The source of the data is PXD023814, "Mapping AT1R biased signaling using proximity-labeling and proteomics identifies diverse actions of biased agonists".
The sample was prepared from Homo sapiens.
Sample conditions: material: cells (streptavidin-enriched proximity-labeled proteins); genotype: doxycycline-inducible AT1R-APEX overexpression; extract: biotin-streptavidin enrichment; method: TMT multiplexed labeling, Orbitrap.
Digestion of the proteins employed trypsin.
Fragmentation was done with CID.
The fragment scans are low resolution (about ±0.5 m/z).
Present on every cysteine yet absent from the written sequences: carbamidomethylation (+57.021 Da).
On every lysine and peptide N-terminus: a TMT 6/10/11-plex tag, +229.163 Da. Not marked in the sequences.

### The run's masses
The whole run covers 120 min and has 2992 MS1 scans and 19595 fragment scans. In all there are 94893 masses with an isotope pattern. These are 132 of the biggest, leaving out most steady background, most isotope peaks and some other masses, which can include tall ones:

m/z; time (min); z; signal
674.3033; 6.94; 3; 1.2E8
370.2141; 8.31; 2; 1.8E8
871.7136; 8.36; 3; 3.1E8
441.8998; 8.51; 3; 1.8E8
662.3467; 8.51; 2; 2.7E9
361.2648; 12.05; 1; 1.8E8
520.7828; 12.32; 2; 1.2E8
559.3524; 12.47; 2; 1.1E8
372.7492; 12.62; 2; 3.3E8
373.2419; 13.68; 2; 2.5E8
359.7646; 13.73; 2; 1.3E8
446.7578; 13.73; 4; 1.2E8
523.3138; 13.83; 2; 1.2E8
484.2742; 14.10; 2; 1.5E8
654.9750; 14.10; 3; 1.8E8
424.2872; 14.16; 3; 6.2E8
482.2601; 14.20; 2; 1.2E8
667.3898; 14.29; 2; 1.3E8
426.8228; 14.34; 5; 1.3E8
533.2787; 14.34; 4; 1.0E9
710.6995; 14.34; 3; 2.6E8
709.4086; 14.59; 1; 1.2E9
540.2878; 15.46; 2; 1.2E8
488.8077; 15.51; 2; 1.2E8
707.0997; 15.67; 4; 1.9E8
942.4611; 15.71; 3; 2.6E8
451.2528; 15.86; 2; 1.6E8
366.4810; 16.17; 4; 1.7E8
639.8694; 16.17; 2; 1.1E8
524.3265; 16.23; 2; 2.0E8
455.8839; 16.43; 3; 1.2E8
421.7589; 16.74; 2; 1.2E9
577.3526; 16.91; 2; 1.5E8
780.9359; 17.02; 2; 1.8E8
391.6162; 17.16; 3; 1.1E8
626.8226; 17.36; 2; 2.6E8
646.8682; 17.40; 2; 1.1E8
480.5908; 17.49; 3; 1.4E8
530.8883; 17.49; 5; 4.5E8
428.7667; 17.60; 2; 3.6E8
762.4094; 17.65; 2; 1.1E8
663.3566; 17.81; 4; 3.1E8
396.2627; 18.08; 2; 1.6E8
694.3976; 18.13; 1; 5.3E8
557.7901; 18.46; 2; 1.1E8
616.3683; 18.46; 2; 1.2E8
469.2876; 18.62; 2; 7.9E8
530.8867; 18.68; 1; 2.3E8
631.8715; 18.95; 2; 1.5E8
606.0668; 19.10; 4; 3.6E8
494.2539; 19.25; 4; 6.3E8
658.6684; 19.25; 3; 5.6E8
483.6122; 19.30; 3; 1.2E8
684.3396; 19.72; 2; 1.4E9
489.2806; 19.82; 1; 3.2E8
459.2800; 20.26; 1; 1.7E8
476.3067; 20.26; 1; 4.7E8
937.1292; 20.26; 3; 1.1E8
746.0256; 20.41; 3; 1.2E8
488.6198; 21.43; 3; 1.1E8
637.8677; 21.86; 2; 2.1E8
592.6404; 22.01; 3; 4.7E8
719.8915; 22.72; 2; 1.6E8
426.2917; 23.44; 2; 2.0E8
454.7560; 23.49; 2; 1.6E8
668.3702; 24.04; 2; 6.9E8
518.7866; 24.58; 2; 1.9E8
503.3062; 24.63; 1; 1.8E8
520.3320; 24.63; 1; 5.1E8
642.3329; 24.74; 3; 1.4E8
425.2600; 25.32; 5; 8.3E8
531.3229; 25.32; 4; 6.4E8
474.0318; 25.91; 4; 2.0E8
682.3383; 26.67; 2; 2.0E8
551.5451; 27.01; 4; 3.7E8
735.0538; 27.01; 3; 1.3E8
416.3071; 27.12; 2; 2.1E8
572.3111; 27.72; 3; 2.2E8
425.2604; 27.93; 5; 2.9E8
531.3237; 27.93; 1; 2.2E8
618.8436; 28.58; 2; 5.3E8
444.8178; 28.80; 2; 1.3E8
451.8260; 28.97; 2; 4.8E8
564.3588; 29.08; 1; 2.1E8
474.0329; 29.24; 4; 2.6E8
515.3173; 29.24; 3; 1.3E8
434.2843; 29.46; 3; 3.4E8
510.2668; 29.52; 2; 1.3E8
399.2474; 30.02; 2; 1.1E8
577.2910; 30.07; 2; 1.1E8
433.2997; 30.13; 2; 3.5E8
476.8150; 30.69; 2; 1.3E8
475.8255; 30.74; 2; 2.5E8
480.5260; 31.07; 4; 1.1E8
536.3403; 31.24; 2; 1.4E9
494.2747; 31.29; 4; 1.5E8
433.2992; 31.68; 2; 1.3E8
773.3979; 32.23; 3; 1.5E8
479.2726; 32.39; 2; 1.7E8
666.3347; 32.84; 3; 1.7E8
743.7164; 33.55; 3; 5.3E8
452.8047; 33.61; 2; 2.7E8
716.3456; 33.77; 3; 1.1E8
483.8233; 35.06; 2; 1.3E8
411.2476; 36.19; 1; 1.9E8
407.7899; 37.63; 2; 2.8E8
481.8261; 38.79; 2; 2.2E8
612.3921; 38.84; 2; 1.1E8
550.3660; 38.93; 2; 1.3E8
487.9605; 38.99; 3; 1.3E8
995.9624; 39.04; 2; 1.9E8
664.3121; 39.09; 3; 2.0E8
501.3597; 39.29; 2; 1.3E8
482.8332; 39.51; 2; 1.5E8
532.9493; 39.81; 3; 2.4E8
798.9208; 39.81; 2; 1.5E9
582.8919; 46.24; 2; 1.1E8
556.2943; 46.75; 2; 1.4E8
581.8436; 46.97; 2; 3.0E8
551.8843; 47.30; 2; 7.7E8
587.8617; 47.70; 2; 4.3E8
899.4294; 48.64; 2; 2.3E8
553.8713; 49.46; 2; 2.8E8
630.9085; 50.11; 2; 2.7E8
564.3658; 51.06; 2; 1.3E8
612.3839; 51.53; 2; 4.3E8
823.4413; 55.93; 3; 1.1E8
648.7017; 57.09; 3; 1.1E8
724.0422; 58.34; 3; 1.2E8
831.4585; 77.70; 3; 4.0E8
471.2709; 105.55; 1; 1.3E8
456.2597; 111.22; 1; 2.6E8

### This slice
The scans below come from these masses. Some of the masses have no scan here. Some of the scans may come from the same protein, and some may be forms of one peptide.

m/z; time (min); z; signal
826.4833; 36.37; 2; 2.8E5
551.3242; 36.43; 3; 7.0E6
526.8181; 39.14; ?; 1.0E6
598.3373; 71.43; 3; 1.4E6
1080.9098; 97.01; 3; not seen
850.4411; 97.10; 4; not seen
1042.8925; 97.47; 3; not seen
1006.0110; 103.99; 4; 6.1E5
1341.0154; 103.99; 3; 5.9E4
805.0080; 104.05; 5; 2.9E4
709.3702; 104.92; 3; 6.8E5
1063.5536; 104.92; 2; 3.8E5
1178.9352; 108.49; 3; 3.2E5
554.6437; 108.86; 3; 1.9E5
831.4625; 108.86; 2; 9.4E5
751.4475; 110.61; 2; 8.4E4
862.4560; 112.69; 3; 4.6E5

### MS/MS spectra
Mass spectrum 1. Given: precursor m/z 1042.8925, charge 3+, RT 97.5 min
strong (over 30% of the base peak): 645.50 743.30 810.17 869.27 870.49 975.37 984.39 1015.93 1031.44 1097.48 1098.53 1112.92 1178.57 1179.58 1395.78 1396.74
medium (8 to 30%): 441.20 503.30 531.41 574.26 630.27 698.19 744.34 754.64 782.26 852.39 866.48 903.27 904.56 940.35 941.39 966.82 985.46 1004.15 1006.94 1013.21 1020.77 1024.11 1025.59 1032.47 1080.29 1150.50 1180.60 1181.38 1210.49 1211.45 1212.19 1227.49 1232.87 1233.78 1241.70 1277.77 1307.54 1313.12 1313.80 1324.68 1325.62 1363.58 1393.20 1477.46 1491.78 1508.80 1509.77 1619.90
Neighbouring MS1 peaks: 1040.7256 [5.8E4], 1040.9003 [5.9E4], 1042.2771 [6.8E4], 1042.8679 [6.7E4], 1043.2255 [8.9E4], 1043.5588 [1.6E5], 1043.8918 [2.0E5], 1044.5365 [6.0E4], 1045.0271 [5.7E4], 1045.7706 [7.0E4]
Assigned peaks: 574.26 (y5); 645.50 (y6 +A); 782.26 (y7 +H); 869.27 (y8 +S); 984.39 (y9 +D); 1097.48 (y10 +L); 1210.49 (y11 +I); 1324.68 (y12 +N); 1395.78 (y13 +A); 698.19 (y13²⁺); 1508.80 (y14 +I); 754.64 (y14²⁺); 975.37 (y18²⁺); 1112.92 (y20²⁺ +QF); 1393.20 (y25²⁺); 531.41 (b3 +ITS); 630.27 (b4 +V); 743.30 (b5 +L); 903.27 (b6 +C); 1031.44 (b7 +Q); 1178.57 (b8 +F); 1015.93 (b16²⁺); 1241.70 (b20²⁺); 1313.12 (b22²⁺ +AA); 1363.58 (b23²⁺ +T); 852.39 (y8-NH3); 1307.54 (y12-NH3); 503.30 (y4 or a3); 744.34 (b5+i); 985.46 (y9+i); 1032.47 (b7+i); 1211.45 (y11+i); 1325.62 (y12+i); 1396.74 (y13+i); 1509.77 (y14+i)
Interpretation: ITSVLCQFPSQQIANILDSHAATLNR
Confidence in the match: firm, 99%

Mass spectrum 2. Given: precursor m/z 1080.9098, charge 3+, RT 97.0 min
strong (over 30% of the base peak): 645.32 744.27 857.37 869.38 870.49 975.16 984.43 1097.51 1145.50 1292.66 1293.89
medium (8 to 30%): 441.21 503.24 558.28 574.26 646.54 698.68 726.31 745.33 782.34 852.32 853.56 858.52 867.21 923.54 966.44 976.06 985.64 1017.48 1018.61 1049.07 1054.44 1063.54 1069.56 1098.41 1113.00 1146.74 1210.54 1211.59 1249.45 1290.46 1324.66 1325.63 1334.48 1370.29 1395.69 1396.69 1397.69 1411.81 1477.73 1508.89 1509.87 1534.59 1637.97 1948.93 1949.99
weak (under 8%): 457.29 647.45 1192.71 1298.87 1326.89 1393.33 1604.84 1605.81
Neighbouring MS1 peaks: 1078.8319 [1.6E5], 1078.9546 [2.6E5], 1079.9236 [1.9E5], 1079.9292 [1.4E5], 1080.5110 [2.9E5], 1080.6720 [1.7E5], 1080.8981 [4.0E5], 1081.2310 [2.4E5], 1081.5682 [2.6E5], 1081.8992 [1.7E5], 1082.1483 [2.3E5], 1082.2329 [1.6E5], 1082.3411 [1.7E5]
Compared with scan 1, the neutral mass is about 114.05 Da heavier. The peaks in common include that scan's y9, y10, y11, y12, y13, y14, y18²⁺ and y20²⁺. Moved by the same mass: scan 1's b4 to 744.27 (b5 here), b5 to 857.37 (b6 here), b6 to 1017.48 (b7 here), b7 to 1145.50 (b8 here), b8 to 1292.66 (b9 here).
Assigned peaks: 503.24 (y4); 574.26 (y5 +A); 782.34 (y7 +HA); 869.38 (y8 +S); 984.43 (y9 +D); 1097.51 (y10 +L); 1210.54 (y11 +I); 1324.66 (y12 +N); 1395.69 (y13 +A); 1508.89 (y14 +I); 1948.93 (y18); 975.16 (y18²⁺); 1113.00 (y20²⁺ +QF); 1249.45 (y22²⁺ +LC); 457.29 (b2 +NI); 558.28 (b3 +T); 744.27 (b5 +SV); 857.37 (b6 +L); 1017.48 (b7 +C); 1145.50 (b8 +Q); 1292.66 (b9 +F); 1604.84 (b12 +PSQ); 867.21 (b13²⁺ +Q); 923.54 (b14²⁺ +I); 1334.48 (b22²⁺); 852.32 (y8-NH3); 726.31 (b5-H2O); 1063.54 (b17-H2O²⁺); 645.32 (y6 or b4); 1325.63 (b22-NH3²⁺ or b22-H2O²⁺); 745.33 (b5+i); 858.52 (b6+i); 870.49 (y8+i); 1018.61 (b7+i); 1098.41 (y10+i); 1396.69 (y13+i); 1509.87 (y14+i); 1605.81 (b12+i)
Interpretation: NITSVLCQFPSQQIANILDSHAATLNR
Confidence in the match: firm, 99%

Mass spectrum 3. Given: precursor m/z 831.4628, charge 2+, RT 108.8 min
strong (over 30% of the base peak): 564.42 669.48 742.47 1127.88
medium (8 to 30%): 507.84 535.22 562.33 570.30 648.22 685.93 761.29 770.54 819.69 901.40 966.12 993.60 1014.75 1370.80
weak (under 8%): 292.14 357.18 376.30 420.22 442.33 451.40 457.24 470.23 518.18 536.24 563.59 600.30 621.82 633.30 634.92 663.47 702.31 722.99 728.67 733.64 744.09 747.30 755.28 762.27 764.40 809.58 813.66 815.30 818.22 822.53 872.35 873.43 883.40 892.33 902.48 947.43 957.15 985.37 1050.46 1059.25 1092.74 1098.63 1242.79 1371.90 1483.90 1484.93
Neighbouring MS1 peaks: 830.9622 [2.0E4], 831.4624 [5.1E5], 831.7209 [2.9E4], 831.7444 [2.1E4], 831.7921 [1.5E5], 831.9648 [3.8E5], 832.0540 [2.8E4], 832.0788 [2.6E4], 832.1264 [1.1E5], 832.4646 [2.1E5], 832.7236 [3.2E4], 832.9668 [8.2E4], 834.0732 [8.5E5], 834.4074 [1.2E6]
Assigned peaks: 292.14 (y2 +LC); 420.22 (y3 +Q); 535.22 (y4 +D); 648.22 (y5 +I); 761.29 (y6 +L); 892.33 (y7 +M); 993.60 (y8 +T); 1092.74 (y9 +V); 457.24 (b2 +NL); 570.30 (b3 +L); 669.48 (b4 +V); 770.54 (b5 +T); 901.40 (b6 +M); 1014.75 (b7 +L); 1127.88 (b8 +I); 1242.79 (b9 +D); 1370.80 (b10 +Q); 1483.90 (b11 +L); 518.18 (y4-NH3); 742.47 (a5); 822.53 (precursor-H2O²⁺); 536.24 (y4+i); 762.27 (y6+i); 902.48 (b6+i); 1371.90 (b10+i); 1484.93 (b11+i)
Interpretation: NLLVTMLIDQLC
Confidence in the match: firm, 99%

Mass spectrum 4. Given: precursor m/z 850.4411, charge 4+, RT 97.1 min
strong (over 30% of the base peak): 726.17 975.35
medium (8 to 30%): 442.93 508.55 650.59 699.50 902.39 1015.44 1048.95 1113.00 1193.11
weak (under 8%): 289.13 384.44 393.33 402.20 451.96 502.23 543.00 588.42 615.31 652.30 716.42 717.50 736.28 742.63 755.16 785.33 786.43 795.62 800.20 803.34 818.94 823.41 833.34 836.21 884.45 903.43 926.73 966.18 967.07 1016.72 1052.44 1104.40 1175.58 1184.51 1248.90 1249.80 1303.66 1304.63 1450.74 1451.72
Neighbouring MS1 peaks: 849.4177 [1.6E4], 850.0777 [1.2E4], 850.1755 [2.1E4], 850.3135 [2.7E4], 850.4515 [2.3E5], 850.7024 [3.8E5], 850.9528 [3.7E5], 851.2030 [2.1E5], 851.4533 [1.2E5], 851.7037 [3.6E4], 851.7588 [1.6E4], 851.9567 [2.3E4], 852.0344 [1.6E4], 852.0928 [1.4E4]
Compared with scan 2, the neutral mass is about 158.03 Da heavier. Recurring here: scan 2's y18²⁺ and y20²⁺. Shifted by that mass: scan 2's b2 to 615.31 (b4 here), b3 to 716.42 (b5 here), b5 to 902.39 (b7 here), b6 to 1015.44 (b8 here), b7 to 1175.58 (b9 here).
Assigned peaks: 289.13 (y2 +NR); 402.20 (y3 +L); 818.94 (y15²⁺); 926.73 (y17²⁺ +SQ); 975.35 (y18²⁺ +P); 650.59 (y18³⁺); 1048.95 (y19²⁺ +F); 699.50 (y19³⁺); 1113.00 (y20²⁺ +Q); 795.62 (y21³⁺ +C); 833.34 (y22³⁺ +L); 502.23 (b3 +ASN); 615.31 (b4 +I); 716.42 (b5 +T); 803.34 (b6 +S); 902.39 (b7 +V); 1015.44 (b8 +L); 508.55 (b8²⁺); 1175.58 (b9 +C); 726.17 (b11²⁺ +QF); 785.33 (b6-H2O); 786.43 (b6-H2O+i); 903.43 (b7+i)
Interpretation: ASNITSVLCQFPSQQIANILDSHAATLNR
Confidence in the match: good, 90%

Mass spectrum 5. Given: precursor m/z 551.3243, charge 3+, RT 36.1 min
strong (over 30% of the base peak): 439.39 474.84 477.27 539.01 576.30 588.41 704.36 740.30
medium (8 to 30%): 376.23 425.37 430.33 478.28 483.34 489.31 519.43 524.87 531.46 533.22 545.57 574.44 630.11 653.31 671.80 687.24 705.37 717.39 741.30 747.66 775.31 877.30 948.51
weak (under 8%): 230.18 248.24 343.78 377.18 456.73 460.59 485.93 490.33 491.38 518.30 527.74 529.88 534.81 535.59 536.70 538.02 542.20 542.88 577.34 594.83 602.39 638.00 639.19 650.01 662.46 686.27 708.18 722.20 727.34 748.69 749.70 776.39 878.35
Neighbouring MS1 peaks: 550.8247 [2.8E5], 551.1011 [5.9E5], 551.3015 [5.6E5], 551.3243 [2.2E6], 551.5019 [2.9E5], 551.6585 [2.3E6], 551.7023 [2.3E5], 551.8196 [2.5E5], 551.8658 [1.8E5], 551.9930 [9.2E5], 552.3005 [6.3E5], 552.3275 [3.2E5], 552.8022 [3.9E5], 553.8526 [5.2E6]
Assigned peaks: 376.23 (y1 +K); 477.27 (y2 +T); 576.30 (y3 +V); 704.36 (y4 +Q); 775.31 (y5 +A); 456.73 (y6²⁺ +H); 653.31 (b3 +YIF); 740.30 (b4 +S); 877.30 (b5 +H); 439.39 (b5²⁺); 948.51 (b6 +A); 474.84 (b6²⁺); 539.01 (b7²⁺ +Q); 588.41 (b8²⁺ +V); 687.24 (y4-NH3); 430.33 (b5-H2O²⁺); 545.57 (precursor-H2O³⁺); 377.18 (y1+i); 577.34 (y3+i); 705.37 (y4+i); 741.30 (b4+i); 776.39 (y5+i); 878.35 (b5+i)
Interpretation: YIFSHAQVTK
Confidence in the match: firm, 99%

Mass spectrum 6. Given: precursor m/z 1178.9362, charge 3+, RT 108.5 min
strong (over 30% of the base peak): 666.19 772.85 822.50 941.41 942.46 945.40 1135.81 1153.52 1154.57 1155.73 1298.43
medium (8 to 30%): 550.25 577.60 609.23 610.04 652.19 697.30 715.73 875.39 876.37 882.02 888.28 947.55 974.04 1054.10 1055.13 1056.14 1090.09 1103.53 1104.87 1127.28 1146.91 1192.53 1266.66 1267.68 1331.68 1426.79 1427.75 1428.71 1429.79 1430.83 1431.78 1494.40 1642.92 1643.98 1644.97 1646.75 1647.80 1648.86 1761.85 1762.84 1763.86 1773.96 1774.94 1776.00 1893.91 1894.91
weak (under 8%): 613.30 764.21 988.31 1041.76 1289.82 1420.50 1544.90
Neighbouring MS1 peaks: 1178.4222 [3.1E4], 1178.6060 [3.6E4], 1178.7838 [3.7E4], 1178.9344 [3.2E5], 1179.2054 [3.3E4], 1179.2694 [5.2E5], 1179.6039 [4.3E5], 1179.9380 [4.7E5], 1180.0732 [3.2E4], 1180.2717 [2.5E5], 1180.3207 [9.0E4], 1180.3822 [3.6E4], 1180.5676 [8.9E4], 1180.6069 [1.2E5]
Assigned peaks: 550.25 (y3 +SSK); 697.30 (y4 +F); 941.41 (y6 +PF); 1153.52 (y8 +PD); 1266.66 (y9 +L); 1426.79 (y10 +C); 1646.75 (y12 +GY); 613.30 (b3 +VFH); 875.39 (b5 +YV); 988.31 (b6 +L); 1103.53 (b7 +D); 610.04 (b8²⁺ +N[Deamidated]); 1331.68 (b9 +L); 666.19 (b9²⁺); 1430.83 (b10 +V); 715.73 (b10²⁺); 1544.90 (b11 +N); 772.85 (b11²⁺); 1643.98 (b12 +V); 822.50 (b12²⁺); 1774.94 (b13 +M); 888.28 (b13²⁺); 945.40 (b14²⁺ +N); 1055.13 (b16²⁺ +GY); 942.46 (y6+i); 1431.78 (b10+i); 1644.97 (b12+i); 1776.00 (b13+i)
Interpretation: VFHYVLDN[Deamidated]LVNVMNGYCLPDPFFSSK
Confidence in the match: fair, 70%
Also possible: VFHYVLDNLVN[Deamidated]VMNGYCLPDPFFSSK - speculative, 15%; something unlisted - speculative, 15%
These differ only in where the modification sits.

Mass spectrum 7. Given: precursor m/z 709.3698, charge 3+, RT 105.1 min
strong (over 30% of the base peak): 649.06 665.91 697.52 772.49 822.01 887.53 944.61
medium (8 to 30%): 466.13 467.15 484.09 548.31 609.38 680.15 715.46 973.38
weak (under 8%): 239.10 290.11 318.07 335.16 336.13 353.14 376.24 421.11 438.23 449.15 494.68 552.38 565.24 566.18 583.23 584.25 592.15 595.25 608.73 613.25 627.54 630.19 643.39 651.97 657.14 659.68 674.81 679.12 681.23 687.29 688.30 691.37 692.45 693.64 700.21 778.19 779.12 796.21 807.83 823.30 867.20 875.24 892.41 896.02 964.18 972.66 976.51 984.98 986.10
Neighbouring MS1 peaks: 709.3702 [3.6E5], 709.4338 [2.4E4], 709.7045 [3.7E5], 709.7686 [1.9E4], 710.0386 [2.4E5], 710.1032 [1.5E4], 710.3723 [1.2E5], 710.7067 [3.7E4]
Assigned peaks: 239.10 (y2 +GY); 353.14 (y3 +N); 484.09 (y4 +M); 583.23 (y5 +V); 697.52 (y6 +N); 796.21 (y7 +V); 609.38 (b8²⁺); 665.91 (b9²⁺ +L); 715.46 (b10²⁺ +V); 772.49 (b11²⁺ +N); 822.01 (b12²⁺ +V); 887.53 (b13²⁺ +M); 944.61 (b14²⁺ +N); 973.38 (b15²⁺ +G); 335.16 (y3-H2O); 466.13 (y4-H2O); 467.15 (y4-NH3); 565.24 (y5-H2O); 680.15 (y6-NH3); 584.25 (y5+i); 681.23 (y6-NH3+i)
Interpretation: VFHYVLDNLVNVMNGY
Confidence in the match: firm, 99%

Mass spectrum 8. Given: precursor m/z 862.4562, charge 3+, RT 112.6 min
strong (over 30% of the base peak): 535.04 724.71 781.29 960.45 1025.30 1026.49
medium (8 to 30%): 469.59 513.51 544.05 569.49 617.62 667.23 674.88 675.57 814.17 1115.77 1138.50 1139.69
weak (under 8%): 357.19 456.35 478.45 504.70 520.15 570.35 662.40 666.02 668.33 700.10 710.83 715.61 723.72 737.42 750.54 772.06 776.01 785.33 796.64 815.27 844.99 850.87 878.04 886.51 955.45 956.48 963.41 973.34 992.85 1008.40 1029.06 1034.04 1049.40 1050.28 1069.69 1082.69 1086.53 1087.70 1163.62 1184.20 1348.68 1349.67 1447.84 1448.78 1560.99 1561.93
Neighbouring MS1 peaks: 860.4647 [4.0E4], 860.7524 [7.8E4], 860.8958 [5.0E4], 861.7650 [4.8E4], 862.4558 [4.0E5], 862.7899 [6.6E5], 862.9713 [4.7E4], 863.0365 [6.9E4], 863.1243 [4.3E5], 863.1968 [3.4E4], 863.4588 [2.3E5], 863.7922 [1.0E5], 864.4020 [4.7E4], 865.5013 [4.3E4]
Assigned peaks: 357.19 (y3 +HSN); 520.15 (y4 +Y); 667.23 (y5 +F); 814.17 (y6 +F); 1025.30 (y8 +PN); 513.51 (y8²⁺); 1138.50 (y9 +L); 750.54 (y12²⁺ +FDV); 456.35 (b2 +LI); 569.49 (b3 +L); 785.33 (b5 +SE); 973.34 (b7 +TS); 1086.53 (b8 +I); 544.05 (b8²⁺); 617.62 (b9²⁺ +F); 1348.68 (b10 +D); 674.88 (b10²⁺); 1447.84 (b11 +V); 724.71 (b11²⁺); 1560.99 (b12 +L); 781.29 (b12²⁺); 960.45 (b15²⁺ +PNF); 955.45 (b7-H2O); 668.33 (y5+i); 815.27 (y6+i); 956.48 (b7-H2O+i); 1087.70 (b8+i); 1448.78 (b11+i)
Interpretation: LILSETSIFDVLPNFFYHSN
Confidence in the match: firm, 99%

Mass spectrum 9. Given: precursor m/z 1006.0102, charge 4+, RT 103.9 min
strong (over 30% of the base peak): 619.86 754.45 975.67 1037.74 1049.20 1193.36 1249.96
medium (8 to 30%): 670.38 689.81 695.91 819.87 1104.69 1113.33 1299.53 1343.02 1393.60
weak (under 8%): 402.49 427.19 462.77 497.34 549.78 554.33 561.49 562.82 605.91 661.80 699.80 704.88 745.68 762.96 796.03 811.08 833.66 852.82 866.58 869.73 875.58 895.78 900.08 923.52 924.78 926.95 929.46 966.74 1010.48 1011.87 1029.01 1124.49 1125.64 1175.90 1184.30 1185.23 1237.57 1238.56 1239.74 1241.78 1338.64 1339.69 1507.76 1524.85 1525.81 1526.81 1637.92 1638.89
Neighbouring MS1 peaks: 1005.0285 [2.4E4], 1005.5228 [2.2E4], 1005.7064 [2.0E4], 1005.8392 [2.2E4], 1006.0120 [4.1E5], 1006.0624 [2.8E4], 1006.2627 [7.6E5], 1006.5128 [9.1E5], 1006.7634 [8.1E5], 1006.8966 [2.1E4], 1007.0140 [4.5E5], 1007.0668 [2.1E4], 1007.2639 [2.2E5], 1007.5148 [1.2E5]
Relative to scan 4, this peptide measures about 622.28 Da heavier. Shared peaks include that scan's y3, y17²⁺ and y19³⁺. Shifted by that mass: scan 4's b7 to 1524.85 (b12 here), b8 to 1637.92 (b13 here).
Assigned peaks: 402.49 (y3 +LNR); 869.73 (y8); 926.95 (y17²⁺); 699.80 (y19³⁺ +FP); 561.49 (b3 +EMA); 923.52 (b6 +QYA); 1524.85 (b12); 1637.92 (b13 +L); 689.81 (b4 or y13-H2O²⁺); 1638.89 (b13+i)
Interpretation: EMAQYASNITSVLCQFPSQQIANILDSHAATLNR
Confidence in the match: firm, 99%

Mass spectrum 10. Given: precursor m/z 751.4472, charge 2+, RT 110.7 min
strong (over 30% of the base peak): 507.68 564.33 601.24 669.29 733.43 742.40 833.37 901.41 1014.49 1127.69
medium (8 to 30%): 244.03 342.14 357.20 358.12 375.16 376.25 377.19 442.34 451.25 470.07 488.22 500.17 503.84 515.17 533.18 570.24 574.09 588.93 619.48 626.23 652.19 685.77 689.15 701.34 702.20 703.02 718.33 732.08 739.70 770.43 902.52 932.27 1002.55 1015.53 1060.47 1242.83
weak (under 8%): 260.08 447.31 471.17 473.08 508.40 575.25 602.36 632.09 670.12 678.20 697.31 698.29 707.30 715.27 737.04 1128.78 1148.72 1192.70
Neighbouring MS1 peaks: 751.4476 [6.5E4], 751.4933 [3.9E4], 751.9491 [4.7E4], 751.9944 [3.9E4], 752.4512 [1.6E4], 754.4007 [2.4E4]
Against scan 3, the neutral mass is about 160.03 Da lighter. The peaks in common include that scan's b3, b4, b5, b6, b7 and b8. Moved by the same mass: scan 3's y3 to 260.08 (y2 here), y4 to 375.16 (y3 here), y5 to 488.22 (y4 here), y6 to 601.24 (y5 here), y8 to 833.37 (y7 here).
Assigned peaks: 260.08 (y2 +QL); 375.16 (y3 +D); 488.22 (y4 +I); 601.24 (y5 +L); 833.37 (y7 +TM); 570.24 (b3 +NLL); 669.29 (b4 +V); 770.43 (b5 +T); 901.41 (b6 +M); 1014.49 (b7 +L); 1127.69 (b8 +I); 358.12 (y3-NH3); 715.27 (y6-NH3); 742.40 (precursor-H2O²⁺); 602.36 (y5+i); 670.12 (b4+i); 902.52 (b6+i); 1015.53 (b7+i); 1128.78 (b8+i)
Interpretation: NLLVTMLIDQL
Confidence in the match: firm, 99%

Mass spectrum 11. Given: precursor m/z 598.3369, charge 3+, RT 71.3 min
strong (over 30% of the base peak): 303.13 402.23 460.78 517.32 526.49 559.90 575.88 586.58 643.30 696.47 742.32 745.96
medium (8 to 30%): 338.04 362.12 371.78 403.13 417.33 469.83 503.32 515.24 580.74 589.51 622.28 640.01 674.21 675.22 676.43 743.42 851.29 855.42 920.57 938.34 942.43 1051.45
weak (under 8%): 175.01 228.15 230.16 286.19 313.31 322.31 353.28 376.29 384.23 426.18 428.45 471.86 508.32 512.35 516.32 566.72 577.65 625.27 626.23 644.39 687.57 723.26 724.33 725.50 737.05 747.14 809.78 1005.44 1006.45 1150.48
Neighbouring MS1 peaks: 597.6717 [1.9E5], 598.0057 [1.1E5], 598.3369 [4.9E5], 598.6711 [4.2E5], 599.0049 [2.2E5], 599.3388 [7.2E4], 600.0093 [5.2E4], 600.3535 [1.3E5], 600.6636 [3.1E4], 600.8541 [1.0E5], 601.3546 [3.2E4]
Assigned peaks: 175.01 (y1 +R); 303.13 (y2 +Q); 402.23 (y3 +V); 515.24 (y4 +L); 643.30 (y5 +Q); 322.31 (y5²⁺); 742.32 (y6 +V); 371.78 (y6²⁺); 855.42 (y7 +I); 428.45 (y7²⁺); 942.43 (y8 +S); 471.86 (y8²⁺); 586.58 (y10²⁺ +TQ); 508.32 (b2 +FM); 622.28 (b3 +N); 723.26 (b4 +T); 362.12 (b4²⁺); 851.29 (b5 +Q); 938.34 (b6 +S); 469.83 (b6²⁺); 1051.45 (b7 +I); 526.49 (b7²⁺); 1150.48 (b8 +V); 575.88 (b8²⁺); 640.01 (b9²⁺ +Q); 696.47 (b10²⁺ +L); 745.96 (b11²⁺ +V); 809.78 (b12²⁺ +Q); 384.23 (y3-H2O); 625.27 (y5-H2O); 626.23 (y5-NH3); 460.78 (b6-H2O²⁺); 517.32 (b7-H2O²⁺); 566.72 (b8-H2O²⁺); 403.13 (y3+i); 516.32 (y4+i); 644.39 (y5+i); 743.42 (y6+i)
Interpretation: FMNTQSIVQLVQR
Confidence in the match: firm, 99%

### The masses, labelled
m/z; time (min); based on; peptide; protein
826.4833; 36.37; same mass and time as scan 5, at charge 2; YIFSHAQVTK; ACACA
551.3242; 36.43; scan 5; YIFSHAQVTK; ACACA
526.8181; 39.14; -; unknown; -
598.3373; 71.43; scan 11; FMNTQSIVQLVQR; ACACA
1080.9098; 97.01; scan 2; NITSVLCQFPSQQIANILDSHAATLNR; ACACA
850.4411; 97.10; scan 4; ASNITSVLCQFPSQQIANILDSHAATLNR; ACACA
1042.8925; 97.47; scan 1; ITSVLCQFPSQQIANILDSHAATLNR; ACACA
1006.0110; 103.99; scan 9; EMAQYASNITSVLCQFPSQQIANILDSHAATLNR; ACACA
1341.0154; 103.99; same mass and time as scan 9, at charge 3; EMAQYASNITSVLCQFPSQQIANILDSHAATLNR; ACACA
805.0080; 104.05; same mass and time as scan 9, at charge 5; EMAQYASNITSVLCQFPSQQIANILDSHAATLNR; ACACA
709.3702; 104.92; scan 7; VFHYVLDNLVNVMNGY; ACACA
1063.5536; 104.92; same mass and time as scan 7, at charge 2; VFHYVLDNLVNVMNGY; ACACA
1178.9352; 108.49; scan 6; VFHYVLDN[Deamidated]LVNVMNGYCLPDPFFSSK (site uncertain); ACACA
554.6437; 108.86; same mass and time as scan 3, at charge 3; NLLVTMLIDQLC; ACACA
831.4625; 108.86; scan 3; NLLVTMLIDQLC; ACACA
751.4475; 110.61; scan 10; NLLVTMLIDQL; ACACA
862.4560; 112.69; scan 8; LILSETSIFDVLPNFFYHSN; ACACA

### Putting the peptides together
- Scans 1, 2, 3, 4, 5, 6, 7, 8, 9, 10 and 11: 11 peptides of Acetyl-CoA carboxylase 1 (ACACA, Q13085). These scans cover residues 852-877, 921-954, 962-974, 1027-1036, 1038-1049 and 1123-1142 of its 2346 residues.